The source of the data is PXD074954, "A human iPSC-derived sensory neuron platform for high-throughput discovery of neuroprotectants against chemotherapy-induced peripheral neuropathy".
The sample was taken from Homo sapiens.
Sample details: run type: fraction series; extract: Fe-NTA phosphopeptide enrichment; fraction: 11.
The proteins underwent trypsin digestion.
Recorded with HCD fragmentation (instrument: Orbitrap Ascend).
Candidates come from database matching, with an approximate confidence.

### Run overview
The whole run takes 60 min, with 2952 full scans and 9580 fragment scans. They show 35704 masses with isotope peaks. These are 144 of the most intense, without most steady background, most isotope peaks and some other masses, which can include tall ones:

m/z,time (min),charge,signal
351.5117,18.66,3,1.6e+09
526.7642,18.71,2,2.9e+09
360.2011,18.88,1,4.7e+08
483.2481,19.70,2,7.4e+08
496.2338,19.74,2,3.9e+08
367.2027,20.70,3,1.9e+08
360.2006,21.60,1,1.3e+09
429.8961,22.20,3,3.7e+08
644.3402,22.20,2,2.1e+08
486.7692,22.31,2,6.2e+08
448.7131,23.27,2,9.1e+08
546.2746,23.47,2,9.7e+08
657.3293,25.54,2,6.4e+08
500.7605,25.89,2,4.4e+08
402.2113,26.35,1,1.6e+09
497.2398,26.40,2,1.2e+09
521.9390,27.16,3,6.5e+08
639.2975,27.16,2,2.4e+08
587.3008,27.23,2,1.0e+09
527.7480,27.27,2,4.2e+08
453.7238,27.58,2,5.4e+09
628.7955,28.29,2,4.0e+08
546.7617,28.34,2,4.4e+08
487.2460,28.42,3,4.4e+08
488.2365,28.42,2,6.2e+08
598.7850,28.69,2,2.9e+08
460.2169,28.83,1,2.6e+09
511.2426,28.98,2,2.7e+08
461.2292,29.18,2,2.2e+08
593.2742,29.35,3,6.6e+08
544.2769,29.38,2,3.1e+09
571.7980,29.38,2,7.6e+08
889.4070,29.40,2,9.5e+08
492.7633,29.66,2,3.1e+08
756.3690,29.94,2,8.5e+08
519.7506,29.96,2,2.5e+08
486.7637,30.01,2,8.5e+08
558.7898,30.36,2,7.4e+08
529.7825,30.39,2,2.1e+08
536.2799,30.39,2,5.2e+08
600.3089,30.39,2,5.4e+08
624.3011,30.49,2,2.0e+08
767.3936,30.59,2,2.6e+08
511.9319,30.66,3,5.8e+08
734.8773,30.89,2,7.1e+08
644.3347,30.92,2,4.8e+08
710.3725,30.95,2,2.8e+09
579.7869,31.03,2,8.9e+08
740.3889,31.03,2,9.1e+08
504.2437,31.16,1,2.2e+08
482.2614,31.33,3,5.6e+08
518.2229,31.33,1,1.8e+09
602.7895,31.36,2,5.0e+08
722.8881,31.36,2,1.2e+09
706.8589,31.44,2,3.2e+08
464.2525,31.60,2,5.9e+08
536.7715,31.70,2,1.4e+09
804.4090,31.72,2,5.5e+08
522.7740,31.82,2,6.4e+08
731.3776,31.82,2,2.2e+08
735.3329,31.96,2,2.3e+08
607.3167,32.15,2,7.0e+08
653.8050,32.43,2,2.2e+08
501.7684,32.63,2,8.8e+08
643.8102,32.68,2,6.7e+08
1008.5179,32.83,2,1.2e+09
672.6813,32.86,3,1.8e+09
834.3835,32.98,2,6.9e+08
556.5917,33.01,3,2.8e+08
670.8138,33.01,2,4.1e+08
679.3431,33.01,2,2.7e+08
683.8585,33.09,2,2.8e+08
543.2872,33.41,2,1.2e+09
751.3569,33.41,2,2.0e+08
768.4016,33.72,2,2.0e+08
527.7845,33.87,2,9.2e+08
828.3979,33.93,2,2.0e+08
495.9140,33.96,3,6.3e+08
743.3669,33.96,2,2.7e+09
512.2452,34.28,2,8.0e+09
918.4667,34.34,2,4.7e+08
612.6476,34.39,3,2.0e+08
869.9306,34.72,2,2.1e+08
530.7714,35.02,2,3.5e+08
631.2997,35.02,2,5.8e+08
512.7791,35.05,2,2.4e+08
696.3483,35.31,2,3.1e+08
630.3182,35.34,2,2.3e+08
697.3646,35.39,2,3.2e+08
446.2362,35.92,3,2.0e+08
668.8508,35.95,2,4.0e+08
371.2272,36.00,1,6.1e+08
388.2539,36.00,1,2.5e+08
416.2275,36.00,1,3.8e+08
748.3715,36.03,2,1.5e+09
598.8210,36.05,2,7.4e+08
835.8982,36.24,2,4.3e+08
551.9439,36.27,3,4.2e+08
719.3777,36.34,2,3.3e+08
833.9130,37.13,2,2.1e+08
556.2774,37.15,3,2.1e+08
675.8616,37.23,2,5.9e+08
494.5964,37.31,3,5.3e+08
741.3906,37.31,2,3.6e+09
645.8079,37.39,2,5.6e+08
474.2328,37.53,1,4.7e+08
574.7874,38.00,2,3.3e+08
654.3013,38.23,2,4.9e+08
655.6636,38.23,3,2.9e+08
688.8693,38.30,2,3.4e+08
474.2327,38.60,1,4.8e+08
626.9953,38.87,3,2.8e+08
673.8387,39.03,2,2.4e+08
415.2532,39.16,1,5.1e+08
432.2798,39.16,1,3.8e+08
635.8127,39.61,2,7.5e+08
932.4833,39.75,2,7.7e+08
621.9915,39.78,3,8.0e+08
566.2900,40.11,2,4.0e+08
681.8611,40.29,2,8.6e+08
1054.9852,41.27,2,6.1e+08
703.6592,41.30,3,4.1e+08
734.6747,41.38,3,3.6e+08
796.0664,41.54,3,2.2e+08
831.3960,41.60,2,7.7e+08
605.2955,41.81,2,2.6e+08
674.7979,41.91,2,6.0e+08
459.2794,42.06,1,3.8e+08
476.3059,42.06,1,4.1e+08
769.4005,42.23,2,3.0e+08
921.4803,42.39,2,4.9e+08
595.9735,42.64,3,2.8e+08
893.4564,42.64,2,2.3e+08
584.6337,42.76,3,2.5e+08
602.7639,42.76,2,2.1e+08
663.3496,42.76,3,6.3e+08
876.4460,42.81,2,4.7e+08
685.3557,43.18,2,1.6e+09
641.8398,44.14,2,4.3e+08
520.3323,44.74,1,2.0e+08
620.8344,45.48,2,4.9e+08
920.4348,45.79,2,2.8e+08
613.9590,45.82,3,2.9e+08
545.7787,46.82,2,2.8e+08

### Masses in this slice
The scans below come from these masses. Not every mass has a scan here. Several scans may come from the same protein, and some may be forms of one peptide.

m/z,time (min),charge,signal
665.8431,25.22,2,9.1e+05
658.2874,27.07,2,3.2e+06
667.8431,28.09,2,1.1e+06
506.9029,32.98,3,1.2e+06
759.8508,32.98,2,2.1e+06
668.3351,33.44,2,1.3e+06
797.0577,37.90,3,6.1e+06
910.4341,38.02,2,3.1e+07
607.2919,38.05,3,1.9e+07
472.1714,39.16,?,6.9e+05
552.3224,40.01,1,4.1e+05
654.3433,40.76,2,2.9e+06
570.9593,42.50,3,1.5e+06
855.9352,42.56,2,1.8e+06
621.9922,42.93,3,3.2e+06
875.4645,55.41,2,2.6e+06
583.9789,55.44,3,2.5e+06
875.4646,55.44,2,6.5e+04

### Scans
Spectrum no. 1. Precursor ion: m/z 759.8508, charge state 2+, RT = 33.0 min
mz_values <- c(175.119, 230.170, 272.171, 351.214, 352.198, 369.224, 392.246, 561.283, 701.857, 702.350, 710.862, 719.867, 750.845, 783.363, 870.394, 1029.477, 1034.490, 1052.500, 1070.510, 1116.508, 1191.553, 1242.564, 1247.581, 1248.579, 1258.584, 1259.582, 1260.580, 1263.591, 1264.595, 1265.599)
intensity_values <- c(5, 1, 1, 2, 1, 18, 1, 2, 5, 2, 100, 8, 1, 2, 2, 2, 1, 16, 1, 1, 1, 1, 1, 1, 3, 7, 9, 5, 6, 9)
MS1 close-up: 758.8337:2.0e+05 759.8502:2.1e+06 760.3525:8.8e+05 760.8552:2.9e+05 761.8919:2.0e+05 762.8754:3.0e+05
Ranked matches:
- [+304.2071]-SGSC[+57.0215]SSLS[+79.9663]PPR, 0.99
Protein: Msx2-interacting protein (SPEN, Q96T58)
What each peak is: {"precursor-H3PO4^2+": 710.862, "y3": 369.224, "b8-H3PO4": 1052.500, "y1": 175.119, "b6": 870.394, "y10-H3PO4": 1029.477, "b5": 783.363, "y3-H2O": 351.214, "y3-NH3": 352.198, "b1": 392.246, "precursor-H2O^2+": 750.845, "y2": 272.171}

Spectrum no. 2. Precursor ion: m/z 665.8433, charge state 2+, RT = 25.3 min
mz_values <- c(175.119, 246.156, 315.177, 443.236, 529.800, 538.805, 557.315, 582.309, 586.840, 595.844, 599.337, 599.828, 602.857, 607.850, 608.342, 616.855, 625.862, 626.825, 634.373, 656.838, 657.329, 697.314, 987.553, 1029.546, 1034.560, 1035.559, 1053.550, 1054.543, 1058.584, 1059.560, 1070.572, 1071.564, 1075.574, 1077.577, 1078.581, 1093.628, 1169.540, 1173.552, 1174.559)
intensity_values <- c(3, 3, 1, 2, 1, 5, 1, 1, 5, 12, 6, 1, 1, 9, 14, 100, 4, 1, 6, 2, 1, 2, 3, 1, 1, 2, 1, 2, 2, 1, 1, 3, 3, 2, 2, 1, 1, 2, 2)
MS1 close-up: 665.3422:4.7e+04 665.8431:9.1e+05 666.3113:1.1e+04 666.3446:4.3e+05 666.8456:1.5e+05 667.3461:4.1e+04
Ranked matches:
- [+304.2071]-TIDRQS[+79.9663]AR, 0.90
Protein: Dynamin-binding protein (DNMBP, Q6XZF7)
What each peak is: {"precursor-H3PO4^2+": 616.855, "b3": 634.373, "y5-H3PO4": 599.337, "b6-H3PO4": 987.553, "y2": 246.156, "y1": 175.119, "precursor-H2O^2+": 656.838, "y5": 697.314, "y4-H3PO4": 443.236, "b7-H3PO4": 1058.584, "y3-H3PO4": 315.177, "precursor-NH3^2+": 657.329, "b7-H3PO4^2+": 529.800}

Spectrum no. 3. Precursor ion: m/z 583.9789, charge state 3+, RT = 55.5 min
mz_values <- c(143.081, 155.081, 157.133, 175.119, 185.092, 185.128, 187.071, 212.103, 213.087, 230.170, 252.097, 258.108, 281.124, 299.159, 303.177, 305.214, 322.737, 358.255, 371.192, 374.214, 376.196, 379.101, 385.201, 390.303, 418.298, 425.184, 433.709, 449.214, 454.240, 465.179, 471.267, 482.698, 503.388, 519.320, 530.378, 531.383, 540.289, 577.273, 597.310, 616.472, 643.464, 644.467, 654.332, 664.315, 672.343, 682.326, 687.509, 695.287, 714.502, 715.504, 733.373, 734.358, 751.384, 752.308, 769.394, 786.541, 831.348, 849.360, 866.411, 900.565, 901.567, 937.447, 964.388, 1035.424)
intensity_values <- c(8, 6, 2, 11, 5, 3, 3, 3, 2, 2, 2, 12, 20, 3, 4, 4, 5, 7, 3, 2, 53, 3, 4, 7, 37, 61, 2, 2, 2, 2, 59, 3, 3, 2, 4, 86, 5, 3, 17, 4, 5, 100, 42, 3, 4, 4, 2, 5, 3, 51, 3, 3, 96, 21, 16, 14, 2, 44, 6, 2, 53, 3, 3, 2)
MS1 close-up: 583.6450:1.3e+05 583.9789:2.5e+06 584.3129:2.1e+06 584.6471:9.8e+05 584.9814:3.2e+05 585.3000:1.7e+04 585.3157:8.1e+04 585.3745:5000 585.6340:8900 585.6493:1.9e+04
Ranked matches:
- [+304.2071]-LLLAADPGGS[+79.9663]PAQR, 0.99
Protein: Alpha-tubulin N-acetyltransferase 1 (ATAT1, Q5SQI0)
What each peak is: {"b3": 644.467, "y8-H3PO4": 751.384, "b2": 531.383, "y8^2+": 425.184, "y4": 471.267, "y8-H3PO4^2+": 376.196, "b6": 901.567, "b4": 715.504, "y8": 849.360, "y7-H3PO4": 654.332, "b1": 418.298, "y7": 752.308, "y6-H3PO4": 597.310, "b5": 786.541, "internal AAD": 258.108, "y1": 175.119, "internal AA": 143.081, "a1": 390.303, "y9-H3PO4": 866.411, "internal PG": 155.081, "y5-H3PO4": 540.289, "internal DP-CO": 185.092, "y6": 695.287, "a3": 616.472, "y2": 303.177, "intact tag": 305.214, "y10-H3PO4": 937.447, "y9^2+": 482.698, "internal PGGS[+79.9663]": 379.101, "a2": 503.388, "y9": 964.388, "internal PGG": 212.103, "y6-H3PO4^2+": 299.159, "internal LA": 185.128, "internal AD": 187.071, "internal LAAD": 371.192, "y4-NH3": 454.240, "y9-H3PO4^2+": 433.709, "y8-H2O": 831.348, "a4": 687.509, "y10": 1035.424, "y3": 374.214, "internal DP": 213.087, "internal LA-CO": 157.133}

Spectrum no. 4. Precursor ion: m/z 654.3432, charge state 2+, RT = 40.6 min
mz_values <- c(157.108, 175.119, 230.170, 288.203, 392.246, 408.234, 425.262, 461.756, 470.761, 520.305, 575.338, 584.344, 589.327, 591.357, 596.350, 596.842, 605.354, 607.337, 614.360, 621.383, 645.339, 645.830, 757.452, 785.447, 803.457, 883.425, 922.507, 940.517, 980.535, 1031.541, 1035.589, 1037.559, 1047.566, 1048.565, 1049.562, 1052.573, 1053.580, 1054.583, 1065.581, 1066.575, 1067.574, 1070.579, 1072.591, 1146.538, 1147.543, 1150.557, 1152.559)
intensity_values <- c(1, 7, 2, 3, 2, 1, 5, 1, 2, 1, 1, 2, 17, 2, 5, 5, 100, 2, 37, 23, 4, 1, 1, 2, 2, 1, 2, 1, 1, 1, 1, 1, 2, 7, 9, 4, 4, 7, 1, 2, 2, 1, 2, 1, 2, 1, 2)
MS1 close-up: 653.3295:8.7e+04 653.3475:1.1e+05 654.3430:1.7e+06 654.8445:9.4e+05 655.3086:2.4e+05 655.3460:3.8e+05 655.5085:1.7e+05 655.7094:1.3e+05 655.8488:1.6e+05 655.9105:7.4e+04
Ranked matches:
- [+304.2071]-SQS[+79.9663]PVHLR, 0.99
Protein: Msx2-interacting protein (SPEN, Q96T58)
What each peak is: {"precursor-H3PO4^2+": 605.354, "y5": 621.383, "b3-H3PO4": 589.327, "y1": 175.119, "y3": 425.262, "precursor-H2O^2+": 645.339, "y2": 288.203, "b5-H3PO4": 785.447, "b1": 392.246, "b6-H3PO4": 922.507, "b2": 520.305, "y3-NH3": 408.234, "b5": 883.425, "b6-H3PO4^2+": 461.756, "precursor-NH3^2+": 645.830, "b7-H3PO4": 1035.589, "y1-H2O": 157.108}

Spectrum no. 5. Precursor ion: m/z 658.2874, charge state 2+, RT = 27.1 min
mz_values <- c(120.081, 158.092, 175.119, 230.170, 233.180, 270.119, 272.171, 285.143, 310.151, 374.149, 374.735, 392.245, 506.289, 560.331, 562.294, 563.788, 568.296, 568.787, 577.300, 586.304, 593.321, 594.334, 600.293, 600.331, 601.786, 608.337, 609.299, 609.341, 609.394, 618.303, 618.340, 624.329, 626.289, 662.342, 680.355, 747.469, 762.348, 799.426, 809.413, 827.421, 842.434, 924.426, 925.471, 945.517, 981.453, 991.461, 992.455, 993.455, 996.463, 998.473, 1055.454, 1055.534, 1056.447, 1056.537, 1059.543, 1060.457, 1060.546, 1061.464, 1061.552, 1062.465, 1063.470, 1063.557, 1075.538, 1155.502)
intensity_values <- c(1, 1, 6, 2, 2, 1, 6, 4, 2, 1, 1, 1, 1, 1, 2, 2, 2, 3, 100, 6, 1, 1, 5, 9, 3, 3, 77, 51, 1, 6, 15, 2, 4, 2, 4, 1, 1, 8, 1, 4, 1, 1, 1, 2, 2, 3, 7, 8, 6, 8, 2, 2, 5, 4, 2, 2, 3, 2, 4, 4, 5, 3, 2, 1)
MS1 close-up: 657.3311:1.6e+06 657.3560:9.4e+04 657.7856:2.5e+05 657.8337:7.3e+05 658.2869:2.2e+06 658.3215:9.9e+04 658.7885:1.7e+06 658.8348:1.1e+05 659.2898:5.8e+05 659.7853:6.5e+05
Ranked matches:
- [+304.2071]-SNSSFM[+15.9949]S[+79.9663]R, 0.98
Protein: Extended synaptotagmin-1 (ESYT1, Q9BSJ8)
What each peak is: {"precursor-H3PO4^2+": 609.299, "a5": 799.426, "y1": 175.119, "b4": 680.355, "b5": 827.421, "precursor-CH4SO^2+": 626.289, "b4-H2O": 662.342, "y1-NH3": 158.092, "b3": 593.321, "immonium F": 120.081, "b1": 392.245, "b5-H2O": 809.413, "b2": 506.289}

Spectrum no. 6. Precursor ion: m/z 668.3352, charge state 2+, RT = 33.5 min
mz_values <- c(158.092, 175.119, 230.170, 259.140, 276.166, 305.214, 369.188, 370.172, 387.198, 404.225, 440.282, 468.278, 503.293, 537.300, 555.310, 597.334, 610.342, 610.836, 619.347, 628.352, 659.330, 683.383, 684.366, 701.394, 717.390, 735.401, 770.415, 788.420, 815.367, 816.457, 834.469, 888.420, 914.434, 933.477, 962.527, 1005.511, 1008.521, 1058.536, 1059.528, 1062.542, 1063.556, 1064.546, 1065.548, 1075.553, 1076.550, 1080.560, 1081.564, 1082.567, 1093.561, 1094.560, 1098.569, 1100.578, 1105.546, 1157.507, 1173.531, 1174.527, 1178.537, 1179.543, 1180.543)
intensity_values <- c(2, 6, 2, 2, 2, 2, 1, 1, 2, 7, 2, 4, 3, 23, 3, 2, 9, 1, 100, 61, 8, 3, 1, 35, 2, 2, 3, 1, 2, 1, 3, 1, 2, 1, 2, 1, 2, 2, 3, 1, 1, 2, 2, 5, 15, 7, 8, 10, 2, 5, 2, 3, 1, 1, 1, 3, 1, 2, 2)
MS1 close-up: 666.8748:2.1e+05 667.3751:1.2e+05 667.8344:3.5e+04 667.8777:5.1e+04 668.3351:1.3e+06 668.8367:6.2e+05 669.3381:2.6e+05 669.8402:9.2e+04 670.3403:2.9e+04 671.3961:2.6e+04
Ranked matches:
- [+304.2071]-YS[+79.9663]PTVQTR, 0.99
Protein: Periplakin (PPL, O60437)
What each peak is: {"precursor-H3PO4^2+": 619.347, "y6": 701.394, "b2-H3PO4": 537.300, "precursor-H2O^2+": 659.330, "y3": 404.225, "y1": 175.119, "b1": 468.278, "y7-H3PO4": 770.415, "y4": 503.293, "b5-H3PO4": 834.469, "y6-H2O": 683.383, "a1": 440.282, "y2": 276.166, "b5-H2O": 914.434, "b4-H2O": 815.367, "y2-NH3": 259.140, "y1-NH3": 158.092, "b4-H3PO4": 735.401, "b6-H3PO4": 962.527, "intact tag": 305.214, "y3-NH3": 387.198, "y6-NH3": 684.366}

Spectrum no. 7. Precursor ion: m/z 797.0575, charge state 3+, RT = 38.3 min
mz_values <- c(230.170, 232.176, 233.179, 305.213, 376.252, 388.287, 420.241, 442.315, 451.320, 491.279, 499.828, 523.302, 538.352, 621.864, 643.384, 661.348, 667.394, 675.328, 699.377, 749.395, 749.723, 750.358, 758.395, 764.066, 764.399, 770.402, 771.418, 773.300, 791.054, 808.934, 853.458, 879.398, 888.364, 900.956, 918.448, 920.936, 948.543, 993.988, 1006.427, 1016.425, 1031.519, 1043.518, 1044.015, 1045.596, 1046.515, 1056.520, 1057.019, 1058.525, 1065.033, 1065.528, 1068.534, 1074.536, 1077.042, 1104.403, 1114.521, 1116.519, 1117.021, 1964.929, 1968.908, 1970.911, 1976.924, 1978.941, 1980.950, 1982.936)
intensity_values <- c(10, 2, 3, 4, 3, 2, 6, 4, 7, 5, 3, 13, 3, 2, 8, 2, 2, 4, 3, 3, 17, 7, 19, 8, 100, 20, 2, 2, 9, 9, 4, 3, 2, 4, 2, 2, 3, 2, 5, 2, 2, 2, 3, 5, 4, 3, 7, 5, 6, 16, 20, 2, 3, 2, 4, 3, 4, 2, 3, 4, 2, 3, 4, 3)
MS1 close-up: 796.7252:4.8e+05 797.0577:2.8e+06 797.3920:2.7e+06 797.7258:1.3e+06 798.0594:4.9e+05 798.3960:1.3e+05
Ranked matches:
- [+304.2071]-DQSDETS[+79.9663]EDDK[+304.2071]K[+304.2071], 0.60
- [+304.2071]-DQSDET[+79.9663]SEDDK[+304.2071]K[+304.2071], 0.30
Protein: Transcriptional regulator ATRX (ATRX, P46100)
What each peak is for the leading candidate: {"precursor-H3PO4^3+": 764.399, "precursor-H2O^3+": 791.054, "b4": 750.358, "y1": 451.320, "b1": 420.241, "y2^2+": 442.315, "intact tag": 305.213, "y3^2+": 499.828, "b5": 879.398, "y5^2+": 621.864, "b11-H3PO4^2+": 920.936, "y8-H3PO4^2+": 771.418}
Likely interfering peptide: [+304.2071]-ADS[+79.9663]DSEDK[+304.2071]GEESK[+304.2071] (3+, m/z 797.06): b2 491.279, y2 538.352, y3 667.394, b4 773.300, y5 853.458, b7 1104.403

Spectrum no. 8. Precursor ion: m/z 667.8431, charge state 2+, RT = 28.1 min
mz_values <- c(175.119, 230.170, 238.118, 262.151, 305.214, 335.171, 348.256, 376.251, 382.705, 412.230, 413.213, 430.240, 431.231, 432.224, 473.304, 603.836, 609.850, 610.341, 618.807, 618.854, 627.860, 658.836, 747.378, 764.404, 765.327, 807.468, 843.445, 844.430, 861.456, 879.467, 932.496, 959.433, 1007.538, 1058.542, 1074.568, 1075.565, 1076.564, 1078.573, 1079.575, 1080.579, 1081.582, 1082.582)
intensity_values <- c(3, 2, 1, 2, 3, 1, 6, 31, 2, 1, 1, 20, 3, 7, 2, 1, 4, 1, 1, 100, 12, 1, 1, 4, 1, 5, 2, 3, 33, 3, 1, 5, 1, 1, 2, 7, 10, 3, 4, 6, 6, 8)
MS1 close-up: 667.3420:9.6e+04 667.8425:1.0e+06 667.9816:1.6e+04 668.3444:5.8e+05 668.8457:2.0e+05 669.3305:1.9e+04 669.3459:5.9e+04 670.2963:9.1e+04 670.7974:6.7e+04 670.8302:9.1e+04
Ranked matches:
- [+304.2071]-APPPAS[+79.9663]PASR, 0.99
Protein: Protein phosphatase 1 regulatory subunit 26 (PPP1R26, Q5T8A7)
What each peak is: {"precursor-H3PO4^2+": 618.854, "y9-H3PO4": 861.456, "b1": 376.251, "y4": 430.240, "a1": 348.256, "y9": 959.433, "b6-H3PO4": 807.468, "y8-H3PO4": 764.404, "y1": 175.119, "y9-H3PO4^2+": 431.231, "intact tag": 305.214, "y8-H3PO4^2+": 382.705, "y2": 262.151, "b2": 473.304, "y4-H2O": 412.230, "y7": 765.327, "y4-NH3": 413.213, "precursor-H2O^2+": 658.836}

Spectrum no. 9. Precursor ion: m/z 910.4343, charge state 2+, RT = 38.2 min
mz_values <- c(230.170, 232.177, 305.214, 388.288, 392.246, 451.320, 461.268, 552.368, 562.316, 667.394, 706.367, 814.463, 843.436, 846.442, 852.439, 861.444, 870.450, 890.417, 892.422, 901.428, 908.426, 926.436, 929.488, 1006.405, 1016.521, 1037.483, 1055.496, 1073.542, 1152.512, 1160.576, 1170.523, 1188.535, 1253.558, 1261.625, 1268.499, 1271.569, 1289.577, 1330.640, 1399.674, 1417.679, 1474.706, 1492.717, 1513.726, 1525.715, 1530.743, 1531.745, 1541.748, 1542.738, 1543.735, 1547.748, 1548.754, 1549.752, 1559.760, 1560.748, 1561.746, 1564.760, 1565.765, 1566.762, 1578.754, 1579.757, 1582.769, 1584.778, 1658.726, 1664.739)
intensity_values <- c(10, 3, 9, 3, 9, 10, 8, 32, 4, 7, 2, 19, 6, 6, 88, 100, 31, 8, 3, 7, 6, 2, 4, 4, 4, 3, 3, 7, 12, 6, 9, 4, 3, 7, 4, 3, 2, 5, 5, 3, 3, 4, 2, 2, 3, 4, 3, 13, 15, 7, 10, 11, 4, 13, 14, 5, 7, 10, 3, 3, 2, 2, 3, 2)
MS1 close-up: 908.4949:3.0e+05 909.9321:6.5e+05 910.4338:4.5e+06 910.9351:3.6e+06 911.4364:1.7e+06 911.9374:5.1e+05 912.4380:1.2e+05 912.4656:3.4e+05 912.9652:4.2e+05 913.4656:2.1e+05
Ranked matches:
- [+304.2071]-SS[+79.9663]TSGSDFDTK[+304.2071], 0.95
Protein: Transcriptional regulator ATRX (ATRX, P46100)
What each peak is: {"precursor-H3PO4^2+": 861.444, "y2": 552.368, "y4": 814.463, "y1": 451.320, "b9-H3PO4": 1170.523, "b1": 392.246, "intact tag": 305.214, "b2-H3PO4": 461.268, "y9": 1261.625, "y3": 667.394, "precursor-H2O^2+": 901.428, "y7": 1073.542, "b7-H3PO4": 908.426, "y8": 1160.576, "y10-H3PO4": 1330.640, "b3-H3PO4": 562.316, "b7": 1006.405, "y6": 1016.521, "b9": 1268.499, "y5": 929.488, "b10-H3PO4": 1271.569, "b8-H3PO4": 1055.496, "b5-H3PO4": 706.367}

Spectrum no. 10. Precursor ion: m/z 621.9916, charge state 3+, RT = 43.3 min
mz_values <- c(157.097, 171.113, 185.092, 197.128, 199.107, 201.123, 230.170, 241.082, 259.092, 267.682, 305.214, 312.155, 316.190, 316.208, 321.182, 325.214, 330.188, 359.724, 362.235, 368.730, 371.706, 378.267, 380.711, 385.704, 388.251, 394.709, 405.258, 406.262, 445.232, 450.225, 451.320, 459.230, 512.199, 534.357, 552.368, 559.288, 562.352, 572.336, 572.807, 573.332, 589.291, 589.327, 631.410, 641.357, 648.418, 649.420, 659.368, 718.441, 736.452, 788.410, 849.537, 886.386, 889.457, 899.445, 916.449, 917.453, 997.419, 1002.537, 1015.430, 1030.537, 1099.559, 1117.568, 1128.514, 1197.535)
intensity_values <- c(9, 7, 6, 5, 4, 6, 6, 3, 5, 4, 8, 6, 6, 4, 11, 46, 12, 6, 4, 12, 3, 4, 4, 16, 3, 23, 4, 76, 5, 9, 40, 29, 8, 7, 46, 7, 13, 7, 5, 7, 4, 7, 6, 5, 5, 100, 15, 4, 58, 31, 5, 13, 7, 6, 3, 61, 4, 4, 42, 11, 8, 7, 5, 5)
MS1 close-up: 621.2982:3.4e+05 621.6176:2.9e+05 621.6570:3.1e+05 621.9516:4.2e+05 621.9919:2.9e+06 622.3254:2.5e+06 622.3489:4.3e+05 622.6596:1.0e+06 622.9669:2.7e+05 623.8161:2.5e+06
Ranked matches:
- [+304.2071]-TPS[+79.9663]SEEISPTK[+304.2071], 0.70
- [+304.2071]-TPSS[+79.9663]EEISPTK[+304.2071], 0.25
Protein: RalA-binding protein 1 (RALBP1, Q15311)
What each peak is for the leading candidate: {"y3": 649.420, "b1": 406.262, "b6-H3PO4": 917.453, "y4": 736.452, "y3^2+": 325.214, "y2": 552.368, "b6": 1015.430, "y1": 451.320, "b5-H3PO4": 788.410, "b4-H3PO4": 659.368, "b5": 886.386, "y4^2+": 368.730, "b7-H3PO4": 1030.537, "internal SP-CO": 157.097, "intact tag": 305.214, "precursor-H3PO4^3+": 589.327, "internal PT-CO": 171.113, "b8-H3PO4": 1117.568, "b3-H3PO4": 572.336, "y2-H2O": 534.357, "internal SP": 185.092, "internal IS": 201.123, "y3-H2O": 631.410, "y4-H2O^2+": 359.724, "internal EE": 259.092, "y5": 849.537, "b7": 1128.514, "b8-H2O": 1197.535, "y2-H2O^2+": 267.682, "y4-H2O": 718.441, "a1": 378.267, "b6-H2O": 997.419, "internal PT": 199.107, "y3-H2O^2+": 316.208, "internal EE-H2O": 241.082}

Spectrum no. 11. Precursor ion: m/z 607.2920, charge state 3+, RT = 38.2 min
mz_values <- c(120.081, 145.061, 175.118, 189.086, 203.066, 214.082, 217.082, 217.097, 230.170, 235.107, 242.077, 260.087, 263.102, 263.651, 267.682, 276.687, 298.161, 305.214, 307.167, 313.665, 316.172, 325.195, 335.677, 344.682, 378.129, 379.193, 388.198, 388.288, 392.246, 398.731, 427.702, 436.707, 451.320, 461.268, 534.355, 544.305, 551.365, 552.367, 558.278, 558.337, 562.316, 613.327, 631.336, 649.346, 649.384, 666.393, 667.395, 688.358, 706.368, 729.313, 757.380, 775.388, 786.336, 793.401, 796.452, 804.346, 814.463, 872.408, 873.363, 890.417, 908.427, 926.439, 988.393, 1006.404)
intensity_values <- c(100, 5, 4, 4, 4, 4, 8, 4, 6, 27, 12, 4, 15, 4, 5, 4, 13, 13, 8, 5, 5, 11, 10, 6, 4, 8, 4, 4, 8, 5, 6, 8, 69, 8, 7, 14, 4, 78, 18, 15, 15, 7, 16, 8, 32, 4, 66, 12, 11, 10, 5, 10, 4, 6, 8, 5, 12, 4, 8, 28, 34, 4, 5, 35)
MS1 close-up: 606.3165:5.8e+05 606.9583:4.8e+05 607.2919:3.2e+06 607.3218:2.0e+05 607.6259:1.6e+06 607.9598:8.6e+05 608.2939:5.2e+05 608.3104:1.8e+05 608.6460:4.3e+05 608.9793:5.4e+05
Same neutral mass as scan 9, at another charge and at about the same time. Shared peaks include scan 9's b1, b7, y1, y2, y3 and y4.
Ranked matches:
- [+304.2071]-SS[+79.9663]TSGSDFDTK[+304.2071], 0.85
- [+304.2071]-SST[+79.9663]SGSDFDTK[+304.2071], 0.10
Protein: Transcriptional regulator ATRX (ATRX, P46100)
What each peak is for the leading candidate: {"immonium F": 120.081, "y2": 552.367, "y1": 451.320, "y3": 667.395, "b7": 1006.404, "b7-H3PO4": 908.427, "y3-H2O": 649.384, "internal DF-CO": 235.107, "b3-H3PO4": 562.316, "internal DF": 263.102, "intact tag": 305.214, "y4": 814.463, "internal GSD-H2O": 242.077, "y3-H2O^2+": 325.195, "b5-H3PO4": 706.368, "b4-H2O": 729.313, "b4-H3PO4": 649.346, "b2-H3PO4": 461.268, "y4-H2O": 796.452, "b1": 392.246, "b6-H2O": 873.363, "internal DT": 217.082, "y2-H2O": 534.355, "b6-H3PO4": 793.401, "b7-H2O": 988.393, "y4-H2O^2+": 398.731, "internal SG": 145.061, "b5": 804.346, "y2-H2O^2+": 267.682, "internal DFD": 378.129, "y2^2+": 276.687, "internal SD": 203.066, "internal GSD": 260.087, "internal TS": 189.086, "b5-H2O": 786.336}

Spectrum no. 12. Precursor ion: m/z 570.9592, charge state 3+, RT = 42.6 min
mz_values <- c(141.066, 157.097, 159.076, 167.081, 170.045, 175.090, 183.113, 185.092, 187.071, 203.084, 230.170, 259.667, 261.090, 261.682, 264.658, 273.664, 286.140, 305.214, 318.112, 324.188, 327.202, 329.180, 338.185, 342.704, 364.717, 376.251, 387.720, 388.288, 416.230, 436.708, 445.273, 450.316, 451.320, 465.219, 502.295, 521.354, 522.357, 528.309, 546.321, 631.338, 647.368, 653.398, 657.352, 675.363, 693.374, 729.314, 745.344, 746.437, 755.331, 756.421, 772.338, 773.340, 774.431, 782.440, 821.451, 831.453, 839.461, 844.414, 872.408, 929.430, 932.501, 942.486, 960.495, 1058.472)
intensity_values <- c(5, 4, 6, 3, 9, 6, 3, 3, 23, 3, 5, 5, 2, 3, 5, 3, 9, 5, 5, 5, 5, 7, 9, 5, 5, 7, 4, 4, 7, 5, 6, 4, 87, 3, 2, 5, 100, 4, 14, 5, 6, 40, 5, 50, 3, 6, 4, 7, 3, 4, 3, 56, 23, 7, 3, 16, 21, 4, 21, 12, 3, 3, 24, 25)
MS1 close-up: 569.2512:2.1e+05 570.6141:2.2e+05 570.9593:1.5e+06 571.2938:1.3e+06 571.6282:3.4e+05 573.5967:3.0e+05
Ranked matches:
- [+304.2071]-AS[+79.9663]TEVGEMAK[+304.2071], 0.95
- [+304.2071]-AST[+79.9663]EVGEMAK[+304.2071], 0.05
Protein: Adenylate kinase 4, mitochondrial (AK4, P27144)
What each peak is for the leading candidate: {"y2": 522.357, "y1": 451.320, "b4": 773.340, "b4-H3PO4": 675.363, "y3": 653.398, "b7": 1058.472, "b7-H3PO4": 960.495, "b5-H3PO4": 774.431, "internal GE": 187.071, "b5": 872.408, "y5": 839.461, "b6-H3PO4": 831.453, "b3-H3PO4": 546.321, "b6": 929.430, "internal EVG": 286.140, "b1": 376.251, "y4": 782.440, "internal MA-CO": 175.090, "b2-H3PO4": 445.273, "internal GE-CO": 159.076, "y3^2+": 327.202, "internal GEM": 318.112, "intact tag": 305.214, "internal VG": 157.097, "a5": 844.414, "a4": 745.344, "b4-H2O": 755.331, "y2^2+": 261.682, "y5-H2O": 821.451, "internal MA": 203.084, "internal EM": 261.090}

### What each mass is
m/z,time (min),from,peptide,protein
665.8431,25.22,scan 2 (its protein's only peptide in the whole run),[+304.2071]-TIDRQS[+79.9663]AR,DNMBP (rests on one peptide)
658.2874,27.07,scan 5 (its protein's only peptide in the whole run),[+304.2071]-SNSSFM[+15.9949]S[+79.9663]R,ESYT1 (rests on one peptide)
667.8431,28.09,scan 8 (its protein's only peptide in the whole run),[+304.2071]-APPPAS[+79.9663]PASR,PPP1R26 (rests on one peptide)
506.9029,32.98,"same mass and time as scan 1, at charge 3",[+304.2071]-SGSC[+57.0215]SSLS[+79.9663]PPR,SPEN
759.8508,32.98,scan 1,[+304.2071]-SGSC[+57.0215]SSLS[+79.9663]PPR,SPEN
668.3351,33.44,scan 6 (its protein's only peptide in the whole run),[+304.2071]-YS[+79.9663]PTVQTR,PPL (rests on one peptide)
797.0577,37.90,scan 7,[+304.2071]-DQSDETS[+79.9663]EDDK[+304.2071]K[+304.2071] (site uncertain),ATRX
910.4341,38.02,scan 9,[+304.2071]-SS[+79.9663]TSGSDFDTK[+304.2071],ATRX
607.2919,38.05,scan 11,[+304.2071]-SS[+79.9663]TSGSDFDTK[+304.2071] (site uncertain),ATRX
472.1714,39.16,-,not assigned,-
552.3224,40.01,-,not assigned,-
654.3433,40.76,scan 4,[+304.2071]-SQS[+79.9663]PVHLR,SPEN
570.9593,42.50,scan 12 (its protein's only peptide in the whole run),[+304.2071]-AS[+79.9663]TEVGEMAK[+304.2071] (site uncertain),AK4 (rests on one peptide)
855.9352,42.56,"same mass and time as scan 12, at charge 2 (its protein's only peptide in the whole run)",[+304.2071]-AS[+79.9663]TEVGEMAK[+304.2071] (site uncertain),AK4 (rests on one peptide)
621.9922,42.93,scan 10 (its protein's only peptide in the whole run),[+304.2071]-TPS[+79.9663]SEEISPTK[+304.2071] (site uncertain),RALBP1 (rests on one peptide)
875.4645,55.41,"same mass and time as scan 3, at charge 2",[+304.2071]-LLLAADPGGS[+79.9663]PAQR,ATAT1
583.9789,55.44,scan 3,[+304.2071]-LLLAADPGGS[+79.9663]PAQR,ATAT1
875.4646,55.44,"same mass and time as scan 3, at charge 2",[+304.2071]-LLLAADPGGS[+79.9663]PAQR,ATAT1

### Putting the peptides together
- Scans 1 and 4: 2 peptides of Msx2-interacting protein (SPEN, Q96T58). These scans cover residues 725-732 and 763-773 of its 3664 residues.
- Scans 7, 9 and 11: 2 peptides of Transcriptional regulator ATRX (ATRX, P46100). These scans cover residues 783-793 and 972-983 of its 2492 residues.